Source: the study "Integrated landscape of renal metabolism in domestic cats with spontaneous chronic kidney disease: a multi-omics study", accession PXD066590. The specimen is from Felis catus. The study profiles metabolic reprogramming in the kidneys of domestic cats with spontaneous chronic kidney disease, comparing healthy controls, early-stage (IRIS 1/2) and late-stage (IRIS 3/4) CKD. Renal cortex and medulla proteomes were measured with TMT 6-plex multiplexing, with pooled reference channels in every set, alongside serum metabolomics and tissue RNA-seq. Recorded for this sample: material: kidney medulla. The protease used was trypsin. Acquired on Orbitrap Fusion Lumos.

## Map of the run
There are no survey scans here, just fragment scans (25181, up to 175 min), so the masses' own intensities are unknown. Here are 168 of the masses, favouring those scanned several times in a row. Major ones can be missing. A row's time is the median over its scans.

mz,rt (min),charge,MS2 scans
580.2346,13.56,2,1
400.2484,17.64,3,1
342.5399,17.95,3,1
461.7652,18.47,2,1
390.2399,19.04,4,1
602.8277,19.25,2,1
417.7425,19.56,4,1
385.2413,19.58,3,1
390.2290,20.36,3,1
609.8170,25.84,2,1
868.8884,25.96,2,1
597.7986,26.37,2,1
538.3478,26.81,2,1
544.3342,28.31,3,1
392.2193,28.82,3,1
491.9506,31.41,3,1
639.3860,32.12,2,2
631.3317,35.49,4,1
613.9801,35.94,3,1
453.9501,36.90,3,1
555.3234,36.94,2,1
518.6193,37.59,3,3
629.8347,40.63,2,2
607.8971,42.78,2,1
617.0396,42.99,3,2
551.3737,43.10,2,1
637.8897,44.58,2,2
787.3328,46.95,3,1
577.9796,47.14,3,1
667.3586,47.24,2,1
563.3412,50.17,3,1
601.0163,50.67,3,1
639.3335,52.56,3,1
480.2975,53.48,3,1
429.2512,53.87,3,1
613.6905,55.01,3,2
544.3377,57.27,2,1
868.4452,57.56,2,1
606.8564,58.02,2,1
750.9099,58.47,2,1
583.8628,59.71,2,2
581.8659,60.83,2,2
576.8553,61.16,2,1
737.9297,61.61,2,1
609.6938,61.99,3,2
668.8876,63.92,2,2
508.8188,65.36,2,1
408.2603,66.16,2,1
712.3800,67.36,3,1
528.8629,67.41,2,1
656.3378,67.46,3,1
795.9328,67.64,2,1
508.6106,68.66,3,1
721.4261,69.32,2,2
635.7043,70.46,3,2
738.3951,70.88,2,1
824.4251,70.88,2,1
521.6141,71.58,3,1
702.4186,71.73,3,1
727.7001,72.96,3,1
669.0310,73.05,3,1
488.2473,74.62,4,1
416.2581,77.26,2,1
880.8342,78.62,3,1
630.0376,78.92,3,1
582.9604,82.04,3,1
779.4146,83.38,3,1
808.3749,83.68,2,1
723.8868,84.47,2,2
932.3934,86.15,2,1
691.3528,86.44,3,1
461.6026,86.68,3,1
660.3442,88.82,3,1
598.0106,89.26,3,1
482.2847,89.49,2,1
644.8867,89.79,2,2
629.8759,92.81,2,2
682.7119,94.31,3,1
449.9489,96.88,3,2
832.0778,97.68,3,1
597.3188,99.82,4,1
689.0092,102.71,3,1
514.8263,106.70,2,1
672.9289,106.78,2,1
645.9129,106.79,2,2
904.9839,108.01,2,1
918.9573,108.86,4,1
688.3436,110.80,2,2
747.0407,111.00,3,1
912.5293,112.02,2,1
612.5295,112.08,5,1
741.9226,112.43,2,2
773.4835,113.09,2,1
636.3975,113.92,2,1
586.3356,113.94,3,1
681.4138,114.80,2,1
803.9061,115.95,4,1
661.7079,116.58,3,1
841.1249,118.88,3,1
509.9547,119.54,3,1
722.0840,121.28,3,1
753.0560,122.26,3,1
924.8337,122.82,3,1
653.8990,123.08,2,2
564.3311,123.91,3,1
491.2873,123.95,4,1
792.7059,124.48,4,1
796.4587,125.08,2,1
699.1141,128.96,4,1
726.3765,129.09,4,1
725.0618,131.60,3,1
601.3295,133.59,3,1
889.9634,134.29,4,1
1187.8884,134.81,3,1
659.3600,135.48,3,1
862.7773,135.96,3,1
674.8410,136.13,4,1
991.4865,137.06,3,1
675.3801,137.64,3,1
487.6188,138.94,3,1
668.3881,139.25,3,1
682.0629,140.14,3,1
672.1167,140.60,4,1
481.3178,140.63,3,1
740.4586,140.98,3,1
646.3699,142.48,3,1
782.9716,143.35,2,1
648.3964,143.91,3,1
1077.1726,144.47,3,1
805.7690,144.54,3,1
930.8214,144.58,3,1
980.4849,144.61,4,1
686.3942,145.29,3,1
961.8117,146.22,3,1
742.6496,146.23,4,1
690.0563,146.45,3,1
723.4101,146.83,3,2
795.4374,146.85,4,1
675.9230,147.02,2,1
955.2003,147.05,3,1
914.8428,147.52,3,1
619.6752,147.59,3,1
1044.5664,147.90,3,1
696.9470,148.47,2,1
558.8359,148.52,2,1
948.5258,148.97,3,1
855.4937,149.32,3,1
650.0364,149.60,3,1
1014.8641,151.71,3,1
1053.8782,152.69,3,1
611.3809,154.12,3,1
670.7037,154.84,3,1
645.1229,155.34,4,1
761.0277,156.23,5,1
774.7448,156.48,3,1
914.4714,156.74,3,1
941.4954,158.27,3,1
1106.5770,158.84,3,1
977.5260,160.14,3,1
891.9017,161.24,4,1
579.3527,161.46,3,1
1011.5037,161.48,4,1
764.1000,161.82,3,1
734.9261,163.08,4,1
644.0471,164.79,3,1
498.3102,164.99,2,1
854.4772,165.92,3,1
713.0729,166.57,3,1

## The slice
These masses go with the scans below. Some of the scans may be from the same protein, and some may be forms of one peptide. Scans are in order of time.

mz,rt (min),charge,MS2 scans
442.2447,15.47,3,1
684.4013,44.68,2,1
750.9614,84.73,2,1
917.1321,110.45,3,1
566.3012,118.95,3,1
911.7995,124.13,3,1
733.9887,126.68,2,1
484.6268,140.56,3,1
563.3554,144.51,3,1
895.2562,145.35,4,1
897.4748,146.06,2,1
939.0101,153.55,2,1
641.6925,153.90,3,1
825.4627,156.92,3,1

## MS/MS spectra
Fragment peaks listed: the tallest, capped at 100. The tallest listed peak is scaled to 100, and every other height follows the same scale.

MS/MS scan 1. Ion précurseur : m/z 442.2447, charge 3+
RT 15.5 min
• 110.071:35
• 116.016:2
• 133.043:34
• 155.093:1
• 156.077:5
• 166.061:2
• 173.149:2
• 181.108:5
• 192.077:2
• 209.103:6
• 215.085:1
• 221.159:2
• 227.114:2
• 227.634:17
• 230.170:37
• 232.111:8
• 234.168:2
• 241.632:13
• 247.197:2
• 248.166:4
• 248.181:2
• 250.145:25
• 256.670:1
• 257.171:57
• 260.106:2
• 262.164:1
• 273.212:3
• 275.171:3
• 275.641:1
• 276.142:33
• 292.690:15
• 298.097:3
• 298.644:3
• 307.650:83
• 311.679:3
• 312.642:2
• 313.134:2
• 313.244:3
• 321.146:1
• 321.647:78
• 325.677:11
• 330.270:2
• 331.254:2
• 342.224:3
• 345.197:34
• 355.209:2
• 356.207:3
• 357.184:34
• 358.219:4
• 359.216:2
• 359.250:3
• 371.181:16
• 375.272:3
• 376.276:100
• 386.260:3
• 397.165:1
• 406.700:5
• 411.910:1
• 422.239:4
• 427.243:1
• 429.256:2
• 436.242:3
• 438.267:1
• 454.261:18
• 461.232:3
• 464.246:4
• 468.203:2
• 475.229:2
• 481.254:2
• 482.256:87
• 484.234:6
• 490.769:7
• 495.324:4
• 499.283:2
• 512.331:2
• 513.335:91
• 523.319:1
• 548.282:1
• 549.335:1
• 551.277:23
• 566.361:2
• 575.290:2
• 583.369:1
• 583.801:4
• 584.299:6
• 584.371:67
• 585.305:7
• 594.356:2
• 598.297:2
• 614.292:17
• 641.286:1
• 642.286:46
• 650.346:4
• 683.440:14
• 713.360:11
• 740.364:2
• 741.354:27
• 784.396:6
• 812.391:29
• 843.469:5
Top candidate: [TMT6plex]-DHC[Carbamidomethyl]VAHK[TMT6plex]
Conf.: very strong
Source protein: Cytochrome b-c1 complex subunit 6 (A0ABI8A8H2)
Peak labels: y1 = 376.276; y2 = 513.335; y2 2+ = 257.171; y3 = 584.371; y3 2+ = 292.690; y4 = 683.440; y4 2+ = 342.224; y5 = 843.469; y5 2+ = 422.239; y6 2+ = 490.769; b1 = 345.197; b2 = 482.256; b2 2+ = 241.632; b3 = 642.286; b3 2+ = 321.647; b4 = 741.354; b4 2+ = 371.181; b5 = 812.391; b5 2+ = 406.700; b6 2+ = 475.229; y1-NH3 = 359.250; y2-H2O = 495.324; y3-H2O = 566.361; b2-H2O = 464.246; b3-H2O 2+ = 312.642; a2 = 454.261; a3 = 614.292; a4 = 713.360; a5 = 784.396; precursor-H2O 3+ = 436.242; AH-CO internal = 181.108; AH internal = 209.103; C[Carbamidomethyl]V-CO internal = 232.111; C[Carbamidomethyl]V internal = 260.106; HC[Carbamidomethyl] internal = 298.097; HC[Carbamidomethyl]V internal = 397.165; HC[Carbamidomethyl]VA internal = 468.203; immonium H = 110.071; immonium C(cam) = 133.043; intact tag = 230.170

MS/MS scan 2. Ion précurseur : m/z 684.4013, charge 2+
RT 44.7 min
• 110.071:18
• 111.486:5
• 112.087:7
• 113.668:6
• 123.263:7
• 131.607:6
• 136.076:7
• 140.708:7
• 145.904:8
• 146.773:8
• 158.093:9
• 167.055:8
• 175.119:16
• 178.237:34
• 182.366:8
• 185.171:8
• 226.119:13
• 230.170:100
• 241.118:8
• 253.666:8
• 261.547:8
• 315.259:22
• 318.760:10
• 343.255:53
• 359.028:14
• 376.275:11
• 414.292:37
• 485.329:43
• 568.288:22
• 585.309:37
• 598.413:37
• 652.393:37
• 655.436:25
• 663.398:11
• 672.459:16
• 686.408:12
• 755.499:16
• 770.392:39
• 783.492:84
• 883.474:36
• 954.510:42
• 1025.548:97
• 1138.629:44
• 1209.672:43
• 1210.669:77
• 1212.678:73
Top candidate: [TMT6plex]-LAALGQPQAGGR
Conf.: very strong
Source protein: Ladinin 1 (LAD1, A0ABI7W7V4)
Peak labels: y1 = 175.119; y6 = 585.309; y8 = 770.392; y9 = 883.474; y10 = 954.510; y11 = 1025.548; b1 = 343.255; b2 = 414.292; b3 = 485.329; b4 = 598.413; b5 = 655.436; b6 = 783.492; y1-NH3 = 158.093; y6-NH3 = 568.288; a1 = 315.259; a6 = 755.499; QP internal = 226.119; immonium R-NH3 = 112.087; intact tag = 230.170

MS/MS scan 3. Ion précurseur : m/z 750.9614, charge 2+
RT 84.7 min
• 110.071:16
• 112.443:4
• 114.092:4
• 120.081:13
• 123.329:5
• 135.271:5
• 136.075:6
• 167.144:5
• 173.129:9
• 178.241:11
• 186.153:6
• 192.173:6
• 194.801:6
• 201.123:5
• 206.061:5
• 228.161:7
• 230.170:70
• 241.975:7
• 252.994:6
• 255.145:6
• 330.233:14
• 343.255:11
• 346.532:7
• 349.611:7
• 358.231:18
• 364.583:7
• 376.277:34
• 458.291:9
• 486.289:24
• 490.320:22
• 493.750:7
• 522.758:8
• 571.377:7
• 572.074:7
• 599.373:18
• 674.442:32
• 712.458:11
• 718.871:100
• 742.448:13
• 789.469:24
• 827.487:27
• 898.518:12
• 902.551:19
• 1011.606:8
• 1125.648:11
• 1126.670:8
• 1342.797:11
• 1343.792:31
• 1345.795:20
Top candidate: [TMT6plex]-QQIIDAINK[TMT6plex]
Conf.: very strong
Source protein: Collagen type VI alpha 3 chain (COL6A3, A0ABI7X184)
Peak labels: y1 = 376.277; y2 = 490.320; y4 = 674.442; y5 = 789.469; y6 = 902.551; b1 = 358.231; b2 = 486.289; b3 = 599.373; b4 = 712.458; b5 = 827.487; b6 = 898.518; b7 = 1011.606; b8 = 1125.648; y8-NH3 = 1126.670; a1 = 330.233; a2 = 458.291; a3 = 571.377; precursor-NH3 2+ = 742.448; intact tag = 230.170

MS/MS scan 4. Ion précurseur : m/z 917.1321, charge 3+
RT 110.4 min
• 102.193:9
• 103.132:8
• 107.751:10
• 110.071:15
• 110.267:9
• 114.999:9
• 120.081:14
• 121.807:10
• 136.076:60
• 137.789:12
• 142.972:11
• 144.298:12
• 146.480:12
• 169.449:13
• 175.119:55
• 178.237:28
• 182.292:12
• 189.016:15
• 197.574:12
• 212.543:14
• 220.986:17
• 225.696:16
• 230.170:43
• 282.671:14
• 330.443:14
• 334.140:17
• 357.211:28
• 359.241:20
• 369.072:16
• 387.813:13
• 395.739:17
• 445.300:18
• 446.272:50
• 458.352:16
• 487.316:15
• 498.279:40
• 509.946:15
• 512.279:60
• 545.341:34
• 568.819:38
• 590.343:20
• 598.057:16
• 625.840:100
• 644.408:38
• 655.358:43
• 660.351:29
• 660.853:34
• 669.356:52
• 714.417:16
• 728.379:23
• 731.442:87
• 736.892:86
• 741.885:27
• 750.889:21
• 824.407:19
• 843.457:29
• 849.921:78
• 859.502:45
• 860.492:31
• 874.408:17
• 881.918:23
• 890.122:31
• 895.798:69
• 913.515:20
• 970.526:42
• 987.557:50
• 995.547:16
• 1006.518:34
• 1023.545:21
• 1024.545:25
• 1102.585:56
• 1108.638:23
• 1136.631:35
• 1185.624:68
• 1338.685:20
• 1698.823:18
Top candidate: [TMT6plex]-TRPEFYLNSYM[Oxidation]DQQSVVSAIR
Conf.: very strong
Source protein: Collagen type VI alpha 3 chain (COL6A3, A0ABI7X184)
Peak labels: y1 = 175.119; y3 = 359.241; y4 = 446.272; y5 = 545.341; y6 = 644.408; y7 = 731.442; y8 = 859.502; y9 = 987.557; y10 = 1102.585; b2 = 487.316; b4 2+ = 357.211; b6 = 1023.545; b6 2+ = 512.279; b7 = 1136.631; b7 2+ = 568.819; b8 2+ = 625.840; b9 2+ = 669.356; b10 2+ = 750.889; b11 2+ = 824.407; b12 2+ = 881.918; y7-NH3 = 714.417; y9-NH3 = 970.526; y11-CH4SO = 1185.624; b5-NH3 = 843.457; b6-NH3 = 1006.518; b9-H2O 2+ = 660.351; b10-H2O 2+ = 741.885; b12-CH4SO = 1698.823; a6 = 995.547; a7 = 1108.638; precursor-CH4SO 3+ = 895.798; immonium F = 120.081; immonium Y = 136.076; intact tag = 230.170; b9-H2O 2+ 13C = 660.853; b6 13C = 1024.545

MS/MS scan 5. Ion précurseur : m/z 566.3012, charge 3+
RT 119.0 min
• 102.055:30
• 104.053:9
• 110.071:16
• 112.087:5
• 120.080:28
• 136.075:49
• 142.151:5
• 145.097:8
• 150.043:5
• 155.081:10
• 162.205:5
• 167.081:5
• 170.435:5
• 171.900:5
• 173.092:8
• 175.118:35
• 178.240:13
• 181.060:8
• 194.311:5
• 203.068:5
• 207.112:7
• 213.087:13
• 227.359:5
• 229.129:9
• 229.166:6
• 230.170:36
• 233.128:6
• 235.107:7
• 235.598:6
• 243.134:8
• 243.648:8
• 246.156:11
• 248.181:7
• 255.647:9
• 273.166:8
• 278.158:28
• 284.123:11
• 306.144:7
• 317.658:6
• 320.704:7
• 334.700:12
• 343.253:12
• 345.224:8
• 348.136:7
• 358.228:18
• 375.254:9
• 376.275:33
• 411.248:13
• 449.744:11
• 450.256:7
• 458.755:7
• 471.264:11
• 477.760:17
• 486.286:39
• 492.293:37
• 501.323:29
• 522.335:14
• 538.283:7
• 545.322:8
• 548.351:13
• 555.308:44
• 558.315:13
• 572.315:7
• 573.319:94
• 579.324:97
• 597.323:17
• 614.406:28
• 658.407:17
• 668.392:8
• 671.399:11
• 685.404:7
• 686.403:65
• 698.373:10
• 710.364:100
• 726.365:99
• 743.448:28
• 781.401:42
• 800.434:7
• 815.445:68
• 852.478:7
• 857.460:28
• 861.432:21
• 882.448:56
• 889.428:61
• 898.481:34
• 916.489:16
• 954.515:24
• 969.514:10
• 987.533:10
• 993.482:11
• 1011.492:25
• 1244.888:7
Top candidate: [TMT6plex]-QQSLETAMSFVAR
Conf.: very strong
Source protein: Collagen type VI alpha 3 chain (COL6A3, A0ABI7X184)
Peak labels: y1 = 175.118; y2 = 246.156; y3 = 345.224; y4 = 492.293; y5 = 579.324; y6 = 710.364; y7 = 781.401; y8 = 882.448; y9 = 1011.492; b1 = 358.228; b2 = 486.286; b3 = 573.319; b4 = 686.403; b5 = 815.445; b6 = 916.489; b7 = 987.533; y2-NH3 = 229.129; y9-H2O = 993.482; b3-H2O = 555.308; b4-H2O = 668.392; b6-H2O = 898.481; b7-H2O = 969.514; a3 = 545.322; a4 = 658.407; TA-CO internal = 145.097; TA-H2O internal = 155.081; TA internal = 173.092; SF-CO internal = 207.112; SF internal = 235.107; LE internal = 243.134; immonium E = 102.055; immonium M = 104.053; immonium R-NH3 = 112.087; immonium F = 120.080; intact tag = 230.170

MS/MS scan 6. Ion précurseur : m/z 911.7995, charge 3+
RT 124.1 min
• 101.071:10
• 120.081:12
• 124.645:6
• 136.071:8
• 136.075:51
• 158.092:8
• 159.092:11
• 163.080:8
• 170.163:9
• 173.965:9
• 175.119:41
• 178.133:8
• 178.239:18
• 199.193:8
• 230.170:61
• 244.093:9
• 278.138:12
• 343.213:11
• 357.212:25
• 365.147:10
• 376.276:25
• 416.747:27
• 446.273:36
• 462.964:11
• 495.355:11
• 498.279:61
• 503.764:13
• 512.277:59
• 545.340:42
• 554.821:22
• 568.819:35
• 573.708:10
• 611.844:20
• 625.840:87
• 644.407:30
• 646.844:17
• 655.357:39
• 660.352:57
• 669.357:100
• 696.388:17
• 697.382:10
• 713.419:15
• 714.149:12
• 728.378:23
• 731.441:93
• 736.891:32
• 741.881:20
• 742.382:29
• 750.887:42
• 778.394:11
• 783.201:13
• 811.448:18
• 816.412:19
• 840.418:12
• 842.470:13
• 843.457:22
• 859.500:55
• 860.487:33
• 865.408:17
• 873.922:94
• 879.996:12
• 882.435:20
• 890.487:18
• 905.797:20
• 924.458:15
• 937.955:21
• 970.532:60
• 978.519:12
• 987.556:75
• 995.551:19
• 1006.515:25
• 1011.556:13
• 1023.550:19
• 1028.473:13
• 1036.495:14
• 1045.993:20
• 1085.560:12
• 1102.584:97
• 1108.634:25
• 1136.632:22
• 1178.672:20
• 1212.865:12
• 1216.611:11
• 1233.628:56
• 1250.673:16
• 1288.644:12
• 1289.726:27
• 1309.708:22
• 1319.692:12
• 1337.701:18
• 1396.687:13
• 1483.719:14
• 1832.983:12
Relative to scan 4, the neutral mass is about 16.00 Da lighter. Shared peaks include scan 4's y1, y4, y5, y6, y7, y8, y9 and y10. Moved by the same mass, divided by the ion's charge: scan 4's b11 2+ to 816.412, b12 2+ to 873.922.
Top candidate: [TMT6plex]-TRPEFYLNSYMDQQSVVSAIR
Conf.: very strong
Source protein: Collagen type VI alpha 3 chain (COL6A3, A0ABI7X184)
Peak labels: y1 = 175.119; y4 = 446.273; y5 = 545.340; y6 = 644.407; y7 = 731.441; y8 = 859.500; y9 = 987.556; y10 = 1102.584; y11 = 1233.628; y12 = 1396.687; y13 = 1483.719; b4 = 713.419; b4 2+ = 357.212; b5 = 860.487; b6 = 1023.550; b6 2+ = 512.277; b7 = 1136.632; b7 2+ = 568.819; b8 = 1250.673; b8 2+ = 625.840; b9 = 1337.701; b9 2+ = 669.357; b10 2+ = 750.887; b11 2+ = 816.412; b12 2+ = 873.922; b13 2+ = 937.955; y1-NH3 = 158.092; y9-NH3 = 970.532; y10-NH3 = 1085.560; y11-NH3 = 1216.611; b4-NH3 = 696.388; b5-H2O = 842.470; b5-NH3 = 843.457; b6-NH3 = 1006.515; b6-NH3 2+ = 503.764; b9-H2O = 1319.692; b9-H2O 2+ = 660.352; b10-H2O 2+ = 741.881; b10-NH3 2+ = 742.382; b12-NH3 2+ = 865.408; b15-H2O 2+ = 1036.495; a6 = 995.551; a7 = 1108.634; a9 = 1309.708; precursor-H2O 3+ = 905.797; DQ internal = 244.093; NSY internal = 365.147; immonium Q = 101.071; immonium F = 120.081; immonium Y = 136.075; intact tag = 230.170

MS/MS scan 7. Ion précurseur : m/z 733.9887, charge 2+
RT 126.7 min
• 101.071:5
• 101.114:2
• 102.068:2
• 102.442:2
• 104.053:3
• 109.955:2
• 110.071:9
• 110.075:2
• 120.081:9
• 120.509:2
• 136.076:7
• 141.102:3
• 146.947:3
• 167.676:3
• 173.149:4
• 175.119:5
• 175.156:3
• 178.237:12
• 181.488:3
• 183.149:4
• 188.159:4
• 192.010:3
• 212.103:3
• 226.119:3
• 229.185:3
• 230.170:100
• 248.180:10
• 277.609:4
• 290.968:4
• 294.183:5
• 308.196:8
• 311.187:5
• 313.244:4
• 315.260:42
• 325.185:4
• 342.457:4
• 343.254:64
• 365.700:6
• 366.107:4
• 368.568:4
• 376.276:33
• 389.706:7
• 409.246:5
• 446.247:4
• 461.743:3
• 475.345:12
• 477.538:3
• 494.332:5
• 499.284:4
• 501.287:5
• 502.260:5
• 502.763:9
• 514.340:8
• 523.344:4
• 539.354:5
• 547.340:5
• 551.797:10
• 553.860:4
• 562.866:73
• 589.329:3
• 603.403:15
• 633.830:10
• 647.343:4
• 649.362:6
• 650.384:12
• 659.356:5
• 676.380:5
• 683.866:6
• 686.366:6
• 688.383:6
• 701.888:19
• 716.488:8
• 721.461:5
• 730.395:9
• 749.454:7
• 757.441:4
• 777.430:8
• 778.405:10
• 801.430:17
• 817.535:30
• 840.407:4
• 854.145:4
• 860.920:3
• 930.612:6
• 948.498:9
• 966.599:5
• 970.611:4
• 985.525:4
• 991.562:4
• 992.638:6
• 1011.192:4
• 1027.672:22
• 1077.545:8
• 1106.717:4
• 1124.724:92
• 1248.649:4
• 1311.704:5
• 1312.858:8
Top candidate: [TMT6plex]-LPPITLQVK[TMT6plex]
Conf.: very strong
Source protein: Ladinin 1 (LAD1, A0ABI7W7V4)
Peak labels: y1 = 376.276; y2 = 475.345; y3 = 603.403; y4 = 716.488; y5 = 817.535; y6 = 930.612; y7 = 1027.672; y7 2+ = 514.340; y8 = 1124.724; y8 2+ = 562.866; b1 = 343.254; b7 = 992.638; y8-H2O = 1106.717; y8-H2O 2+ = 553.860; a1 = 315.260; PPI internal = 308.196; PPIT internal = 409.246; PPITLQ internal = 650.384; immonium Q = 101.071; intact tag = 230.170

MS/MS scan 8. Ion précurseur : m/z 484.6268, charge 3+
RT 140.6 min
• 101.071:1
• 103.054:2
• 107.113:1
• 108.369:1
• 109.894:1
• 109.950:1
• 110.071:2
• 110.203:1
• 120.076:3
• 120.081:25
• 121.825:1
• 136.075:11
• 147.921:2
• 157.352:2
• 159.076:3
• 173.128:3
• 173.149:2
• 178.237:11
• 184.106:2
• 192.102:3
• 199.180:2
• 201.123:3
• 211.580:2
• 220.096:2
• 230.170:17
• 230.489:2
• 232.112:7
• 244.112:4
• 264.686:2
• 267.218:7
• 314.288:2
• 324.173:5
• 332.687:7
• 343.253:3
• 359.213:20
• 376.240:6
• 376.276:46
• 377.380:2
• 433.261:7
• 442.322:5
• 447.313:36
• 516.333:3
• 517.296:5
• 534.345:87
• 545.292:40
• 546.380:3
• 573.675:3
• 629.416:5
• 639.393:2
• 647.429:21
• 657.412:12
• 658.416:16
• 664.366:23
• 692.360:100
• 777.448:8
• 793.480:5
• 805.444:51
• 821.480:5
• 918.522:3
Top candidate: [TMT6plex]-EWFLLSAK[TMT6plex]
Conf.: very strong
Source protein: Glucose-6-phosphate isomerase (GPI, A0ABI7XMM7)
Peak labels: y1 = 376.276; y2 = 447.313; y3 = 534.345; y4 = 647.429; b1 = 359.213; b2 = 545.292; b3 = 692.360; b4 = 805.444; b5 = 918.522; y3-H2O = 516.333; y4-H2O = 629.416; a2 = 517.296; a3 = 664.366; a4 = 777.448; SA internal = 159.076; LS-CO internal = 173.128; LS internal = 201.123; immonium F = 120.081; intact tag = 230.170

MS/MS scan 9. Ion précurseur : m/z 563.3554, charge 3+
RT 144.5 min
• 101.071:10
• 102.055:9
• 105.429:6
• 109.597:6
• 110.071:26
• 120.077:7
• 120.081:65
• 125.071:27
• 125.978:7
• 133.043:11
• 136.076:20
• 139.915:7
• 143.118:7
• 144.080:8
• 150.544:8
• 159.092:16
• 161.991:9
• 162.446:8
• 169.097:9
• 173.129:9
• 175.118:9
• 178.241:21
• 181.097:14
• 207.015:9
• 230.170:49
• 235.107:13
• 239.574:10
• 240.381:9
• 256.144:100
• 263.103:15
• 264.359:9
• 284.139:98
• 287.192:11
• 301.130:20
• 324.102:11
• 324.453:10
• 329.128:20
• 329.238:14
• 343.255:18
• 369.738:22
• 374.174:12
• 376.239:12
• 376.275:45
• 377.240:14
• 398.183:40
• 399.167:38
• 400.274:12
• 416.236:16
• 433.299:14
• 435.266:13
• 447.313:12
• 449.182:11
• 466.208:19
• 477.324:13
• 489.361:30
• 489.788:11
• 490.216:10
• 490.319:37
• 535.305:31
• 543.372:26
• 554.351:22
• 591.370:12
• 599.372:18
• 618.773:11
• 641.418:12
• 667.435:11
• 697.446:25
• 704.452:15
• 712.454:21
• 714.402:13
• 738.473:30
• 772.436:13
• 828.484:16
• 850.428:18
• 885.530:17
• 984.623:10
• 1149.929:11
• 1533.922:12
Top candidate: [TMT6plex]-VPQIAFVITGGK[TMT6plex]
Conf.: very strong
Source protein: Collagen type VI alpha 3 chain (COL6A3, A0ABI7X184)
Peak labels: y1 = 376.275; y2 = 433.299; y3 = 490.319; y4 = 591.370; y5 = 704.452; b1 = 329.238; b3 = 554.351; b4 = 667.435; b5 = 738.473; immonium Q = 101.071; immonium F = 120.081; intact tag = 230.170

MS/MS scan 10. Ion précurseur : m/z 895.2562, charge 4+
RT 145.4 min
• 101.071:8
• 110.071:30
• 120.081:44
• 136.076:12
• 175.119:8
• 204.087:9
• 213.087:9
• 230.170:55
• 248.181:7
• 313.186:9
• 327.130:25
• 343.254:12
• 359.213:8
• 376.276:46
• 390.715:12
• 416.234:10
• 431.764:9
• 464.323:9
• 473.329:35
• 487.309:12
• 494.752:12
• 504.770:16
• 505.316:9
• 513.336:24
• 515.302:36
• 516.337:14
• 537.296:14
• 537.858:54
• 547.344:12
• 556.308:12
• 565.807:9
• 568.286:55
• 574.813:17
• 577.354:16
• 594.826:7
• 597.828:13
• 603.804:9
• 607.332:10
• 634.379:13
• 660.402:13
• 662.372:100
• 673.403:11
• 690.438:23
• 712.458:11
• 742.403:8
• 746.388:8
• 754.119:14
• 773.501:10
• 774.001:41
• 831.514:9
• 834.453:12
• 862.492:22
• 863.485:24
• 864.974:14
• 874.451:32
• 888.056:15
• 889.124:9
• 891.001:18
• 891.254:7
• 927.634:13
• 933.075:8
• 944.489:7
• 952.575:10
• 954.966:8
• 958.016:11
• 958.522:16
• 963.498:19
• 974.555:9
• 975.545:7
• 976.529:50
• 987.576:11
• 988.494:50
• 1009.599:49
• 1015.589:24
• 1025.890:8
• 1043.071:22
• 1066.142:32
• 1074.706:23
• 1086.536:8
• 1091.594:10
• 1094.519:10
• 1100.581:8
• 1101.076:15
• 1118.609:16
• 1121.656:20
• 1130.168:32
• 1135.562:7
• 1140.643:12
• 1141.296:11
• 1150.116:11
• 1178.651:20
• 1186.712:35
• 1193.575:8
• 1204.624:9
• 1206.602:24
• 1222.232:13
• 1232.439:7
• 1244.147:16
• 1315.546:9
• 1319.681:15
Top candidate: [TMT6plex]-EGVFPDNFAIQINELDK[TMT6plex]DFPK[TMT6plex]PK[TMT6plex]
Conf.: very strong
Source protein: CD2 associated protein (CD2AP, A0ABI7XTI8)
Peak labels: y1 = 376.276; y2 = 473.329; y4 = 927.634; y4 2+ = 464.323; y5 = 1074.706; y5 2+ = 537.858; y7 2+ = 774.001; y7 3+ = 516.337; y8 2+ = 831.514; y9 2+ = 888.056; y10 2+ = 952.575; y11 2+ = 1009.599; y11 3+ = 673.403; y12 2+ = 1066.142; y13 2+ = 1130.168; y14 2+ = 1186.712; y15 2+ = 1222.232; b1 = 359.213; b2 = 416.234; b3 = 515.302; b4 = 662.372; b6 = 874.451; b7 = 988.494; b8 = 1135.562; b9 = 1206.602; b10 = 1319.681; y13-NH3 2+ = 1121.656; b18-NH3 2+ = 1244.147; a3 = 487.309; a4 = 634.379; precursor-NH3 4+ = 891.001; PD internal = 213.087; AIQ internal = 313.186; PDN internal = 327.130; immonium Q = 101.071; immonium F = 120.081; intact tag = 230.170; precursor-NH3 4+ 13C = 891.254

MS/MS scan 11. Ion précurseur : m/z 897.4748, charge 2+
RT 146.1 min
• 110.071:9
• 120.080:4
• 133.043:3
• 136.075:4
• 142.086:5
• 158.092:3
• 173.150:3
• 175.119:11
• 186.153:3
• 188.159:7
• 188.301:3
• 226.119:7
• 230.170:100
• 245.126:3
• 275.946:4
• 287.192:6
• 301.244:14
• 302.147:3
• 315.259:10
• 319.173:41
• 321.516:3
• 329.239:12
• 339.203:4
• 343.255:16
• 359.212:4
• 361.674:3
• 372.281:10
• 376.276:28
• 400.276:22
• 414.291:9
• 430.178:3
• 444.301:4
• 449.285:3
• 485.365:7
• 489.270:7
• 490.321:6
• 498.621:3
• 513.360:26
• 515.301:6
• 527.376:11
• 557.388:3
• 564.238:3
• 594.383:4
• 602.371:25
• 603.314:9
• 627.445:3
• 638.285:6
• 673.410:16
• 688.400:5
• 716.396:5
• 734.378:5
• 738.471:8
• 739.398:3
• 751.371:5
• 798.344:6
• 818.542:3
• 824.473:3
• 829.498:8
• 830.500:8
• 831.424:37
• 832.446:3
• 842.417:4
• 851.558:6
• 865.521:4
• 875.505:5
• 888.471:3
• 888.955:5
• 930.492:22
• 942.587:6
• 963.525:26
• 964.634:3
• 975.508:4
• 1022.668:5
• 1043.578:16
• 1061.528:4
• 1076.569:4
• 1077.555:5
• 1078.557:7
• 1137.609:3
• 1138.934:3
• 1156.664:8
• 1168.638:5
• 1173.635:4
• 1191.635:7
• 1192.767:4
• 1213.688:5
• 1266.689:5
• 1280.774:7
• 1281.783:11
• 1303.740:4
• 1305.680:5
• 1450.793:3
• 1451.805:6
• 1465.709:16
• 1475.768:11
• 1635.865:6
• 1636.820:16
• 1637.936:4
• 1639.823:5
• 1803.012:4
Top candidate: [TMT6plex]-VC[Carbamidomethyl]NLDVILGFDGSR
Conf.: very strong
Source protein: Collagen type VI alpha 3 chain (COL6A3, A0ABI7X184)
Peak labels: y1 = 175.119; y3 = 319.173; y6 = 638.285; y7 = 751.371; y9 = 963.525; y10 = 1078.557; y11 = 1191.635; y12 = 1305.680; y13 = 1465.709; b1 = 329.239; b2 = 489.270; b3 = 603.314; b4 = 716.396; b5 = 831.424; b6 = 930.492; b7 = 1043.578; b8 = 1156.664; b9 = 1213.688; b11 = 1475.768; y1-NH3 = 158.092; y2-NH3 = 245.126; y3-NH3 = 302.147; y5-NH3 = 564.238; y10-NH3 = 1061.528; y11-H2O = 1173.635; a1 = 301.244; a4 = 688.400; precursor-H2O 2+ = 888.471; precursor-NH3 2+ = 888.955; immonium F = 120.080; immonium C(cam) = 133.043; intact tag = 230.170

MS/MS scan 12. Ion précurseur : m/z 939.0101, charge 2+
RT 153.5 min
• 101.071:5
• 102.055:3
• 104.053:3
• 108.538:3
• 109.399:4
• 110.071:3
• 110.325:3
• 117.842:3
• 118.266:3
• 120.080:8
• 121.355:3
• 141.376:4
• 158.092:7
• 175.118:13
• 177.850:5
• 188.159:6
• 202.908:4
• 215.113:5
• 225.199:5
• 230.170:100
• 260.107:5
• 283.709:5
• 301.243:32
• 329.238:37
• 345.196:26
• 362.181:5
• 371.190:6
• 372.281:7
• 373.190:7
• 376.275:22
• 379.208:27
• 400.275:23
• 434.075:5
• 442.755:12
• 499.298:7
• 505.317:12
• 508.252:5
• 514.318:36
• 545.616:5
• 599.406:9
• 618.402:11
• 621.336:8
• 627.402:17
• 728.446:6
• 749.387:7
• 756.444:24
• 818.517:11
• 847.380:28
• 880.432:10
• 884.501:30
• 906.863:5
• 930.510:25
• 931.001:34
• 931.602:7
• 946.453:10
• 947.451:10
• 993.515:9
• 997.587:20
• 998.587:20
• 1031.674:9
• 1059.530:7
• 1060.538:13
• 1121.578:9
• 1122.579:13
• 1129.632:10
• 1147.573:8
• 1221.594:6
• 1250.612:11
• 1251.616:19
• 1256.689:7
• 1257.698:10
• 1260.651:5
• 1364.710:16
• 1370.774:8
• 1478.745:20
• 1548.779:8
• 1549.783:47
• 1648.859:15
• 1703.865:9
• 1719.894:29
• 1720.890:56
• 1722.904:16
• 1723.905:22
Top candidate: [TMT6plex]-VANLEQLMQLEFGR
Conf.: very strong
Source protein: Collagen type VI alpha 3 chain (COL6A3, A0ABI7X184)
Peak labels: y1 = 175.118; y3 = 379.208; y4 = 508.252; y5 = 621.336; y6 = 749.387; y7 = 880.432; y8 = 993.515; y9 = 1121.578; y10 = 1250.612; y13 = 1548.779; b1 = 329.238; b2 = 400.275; b3 = 514.318; b4 = 627.402; b5 = 756.444; b6 = 884.501; b7 = 997.587; b9 = 1256.689; y1-NH3 = 158.092; y2-NH3 = 215.113; y3-NH3 = 362.181; a1 = 301.243; a2 = 372.281; a4 = 599.406; a5 = 728.446; LEQ internal = 371.190; QLM internal = 373.190; immonium Q = 101.071; immonium E = 102.055; immonium M = 104.053; immonium F = 120.080; intact tag = 230.170; b7 13C = 998.587; b9 13C = 1257.698

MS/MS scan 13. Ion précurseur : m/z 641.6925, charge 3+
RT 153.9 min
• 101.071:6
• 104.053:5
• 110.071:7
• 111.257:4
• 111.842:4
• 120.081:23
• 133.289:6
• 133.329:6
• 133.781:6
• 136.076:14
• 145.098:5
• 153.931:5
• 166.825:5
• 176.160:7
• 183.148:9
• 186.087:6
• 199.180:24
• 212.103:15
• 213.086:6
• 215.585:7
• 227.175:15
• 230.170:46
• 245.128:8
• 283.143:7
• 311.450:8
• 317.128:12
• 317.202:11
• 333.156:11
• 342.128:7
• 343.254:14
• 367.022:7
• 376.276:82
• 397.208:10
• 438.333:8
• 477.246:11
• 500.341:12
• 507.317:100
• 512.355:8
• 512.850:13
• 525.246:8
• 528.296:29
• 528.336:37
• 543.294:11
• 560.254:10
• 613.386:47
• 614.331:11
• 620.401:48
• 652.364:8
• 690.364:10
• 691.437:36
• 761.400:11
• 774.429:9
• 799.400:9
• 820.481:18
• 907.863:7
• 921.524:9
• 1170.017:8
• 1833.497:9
Top candidate: ILMANFLAQTEALMK[TMT6plex]
Conf.: very strong
Source protein: Glucose-6-phosphate isomerase (GPI, A0ABI7XMM7)
Peak labels: y1 = 376.276; y2 = 507.317; y3 = 620.401; y4 = 691.437; y5 = 820.481; y6 = 921.524; b2 = 227.175; b5 = 543.294; b6 = 690.364; y12-H2O 2+ = 774.429; a2 = 199.180; AN internal = 186.087; MAN internal = 317.128; ANF internal = 333.156; immonium Q = 101.071; immonium M = 104.053; immonium F = 120.081; intact tag = 230.170

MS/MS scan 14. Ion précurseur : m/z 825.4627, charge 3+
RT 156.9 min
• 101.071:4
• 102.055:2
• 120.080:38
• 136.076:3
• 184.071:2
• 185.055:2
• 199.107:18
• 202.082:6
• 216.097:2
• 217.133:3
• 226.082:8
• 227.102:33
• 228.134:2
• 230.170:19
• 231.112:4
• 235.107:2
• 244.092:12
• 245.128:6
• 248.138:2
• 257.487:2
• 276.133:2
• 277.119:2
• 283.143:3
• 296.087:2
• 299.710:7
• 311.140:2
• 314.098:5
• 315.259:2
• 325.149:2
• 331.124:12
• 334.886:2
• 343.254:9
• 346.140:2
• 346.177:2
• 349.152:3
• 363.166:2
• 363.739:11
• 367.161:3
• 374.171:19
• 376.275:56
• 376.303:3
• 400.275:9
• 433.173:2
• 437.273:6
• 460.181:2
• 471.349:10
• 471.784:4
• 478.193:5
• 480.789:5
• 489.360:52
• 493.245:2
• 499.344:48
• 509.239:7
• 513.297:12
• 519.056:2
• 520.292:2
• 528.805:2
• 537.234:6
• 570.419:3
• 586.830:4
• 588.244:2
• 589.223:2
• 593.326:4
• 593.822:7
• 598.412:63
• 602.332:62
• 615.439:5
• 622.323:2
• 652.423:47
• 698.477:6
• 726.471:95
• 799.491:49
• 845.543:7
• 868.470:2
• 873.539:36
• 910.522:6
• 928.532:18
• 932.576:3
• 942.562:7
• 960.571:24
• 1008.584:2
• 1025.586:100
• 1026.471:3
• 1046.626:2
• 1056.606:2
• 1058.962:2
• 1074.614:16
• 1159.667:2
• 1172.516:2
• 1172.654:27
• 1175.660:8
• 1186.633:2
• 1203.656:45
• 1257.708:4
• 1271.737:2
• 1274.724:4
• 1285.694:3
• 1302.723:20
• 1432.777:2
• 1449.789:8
Top candidate: [TMT6plex]-IGVVQFSNEVFPEFYLK[TMT6plex]
Conf.: very strong
Source protein: Collagen type VI alpha 3 chain (COL6A3, A0ABI7X184)
Peak labels: y1 = 376.275; y2 = 489.360; y3 = 652.423; y4 = 799.491; y5 = 928.532; y6 = 1025.586; y6 2+ = 513.297; y7 = 1172.654; y7 2+ = 586.830; b1 = 343.254; b2 = 400.275; b3 = 499.344; b4 = 598.412; b5 = 726.471; b6 = 873.539; b7 = 960.571; b8 = 1074.614; b9 = 1203.656; b10 = 1302.723; b11 = 1449.789; y5-H2O = 910.522; b7-H2O = 942.562; b8-H2O = 1056.606; b9-NH3 = 1186.633; b10-NH3 = 1285.694; b11-NH3 = 1432.777; a1 = 315.259; a3 = 471.349; a4 = 570.419; a5 = 698.477; a6 = 845.543; a7 = 932.576; a8 = 1046.626; a9 = 1175.660; a10 = 1274.724; SN-H2O internal = 184.071; PE-CO internal = 199.107; SN internal = 202.082; NE-CO internal = 216.097; FP-CO internal = 217.133; NE-H2O internal = 226.082; PE internal = 227.102; VQ internal = 228.134; FS internal = 235.107; NE internal = 244.092; FP internal = 245.128; QF-CO internal = 248.138; QF internal = 276.133; EF internal = 277.119; FY-CO internal = 283.143; FY internal = 311.140; SNE internal = 331.124; FSN internal = 349.152; QFS internal = 363.166; FPE internal = 374.171; FSNE internal = 478.193; PEFY internal = 537.234; immonium Q = 101.071; immonium E = 102.055; immonium F = 120.080; immonium Y = 136.076; intact tag = 230.170

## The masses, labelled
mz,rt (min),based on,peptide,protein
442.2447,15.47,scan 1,[TMT6plex]-DHC[Carbamidomethyl]VAHK[TMT6plex],Cytochrome b-c1 complex subunit 6 (A0ABI8A8H2)
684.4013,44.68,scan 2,[TMT6plex]-LAALGQPQAGGR,LAD1
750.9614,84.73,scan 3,[TMT6plex]-QQIIDAINK[TMT6plex],COL6A3
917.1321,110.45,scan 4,[TMT6plex]-TRPEFYLNSYM[Oxidation]DQQSVVSAIR,COL6A3
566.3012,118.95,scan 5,[TMT6plex]-QQSLETAMSFVAR,COL6A3
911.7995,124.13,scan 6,[TMT6plex]-TRPEFYLNSYMDQQSVVSAIR,COL6A3
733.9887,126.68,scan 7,[TMT6plex]-LPPITLQVK[TMT6plex],LAD1
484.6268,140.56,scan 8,[TMT6plex]-EWFLLSAK[TMT6plex],GPI
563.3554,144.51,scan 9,[TMT6plex]-VPQIAFVITGGK[TMT6plex],COL6A3
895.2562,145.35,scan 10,[TMT6plex]-EGVFPDNFAIQINELDK[TMT6plex]DFPK[TMT6plex]PK[TMT6plex],CD2AP
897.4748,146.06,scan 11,[TMT6plex]-VC[Carbamidomethyl]NLDVILGFDGSR,COL6A3
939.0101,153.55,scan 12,[TMT6plex]-VANLEQLMQLEFGR,COL6A3
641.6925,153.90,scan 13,ILMANFLAQTEALMK[TMT6plex],GPI
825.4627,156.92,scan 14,[TMT6plex]-IGVVQFSNEVFPEFYLK[TMT6plex],COL6A3

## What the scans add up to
- Scans 2 and 7: 2 peptides of Ladinin 1 (LAD1, A0ABI7W7V4). These scans cover residues 273-284 and 328-336 of its 636 residues.
- Scans 3, 4, 5, 6, 9, 11, 12 and 14: 7 peptides of Collagen type VI alpha 3 chain (COL6A3, A0ABI7X184). These scans cover residues 870-890, 1269-1285, 1494-1502, 1537-1548, 1628-1641, 1779-1792 and 2278-2290 of its 2972 residues.
- Scans 8 and 13: 2 peptides of Glucose-6-phosphate isomerase (GPI, A0ABI7XMM7). These scans cover residues 307-314 and 504-518 of its 638 residues.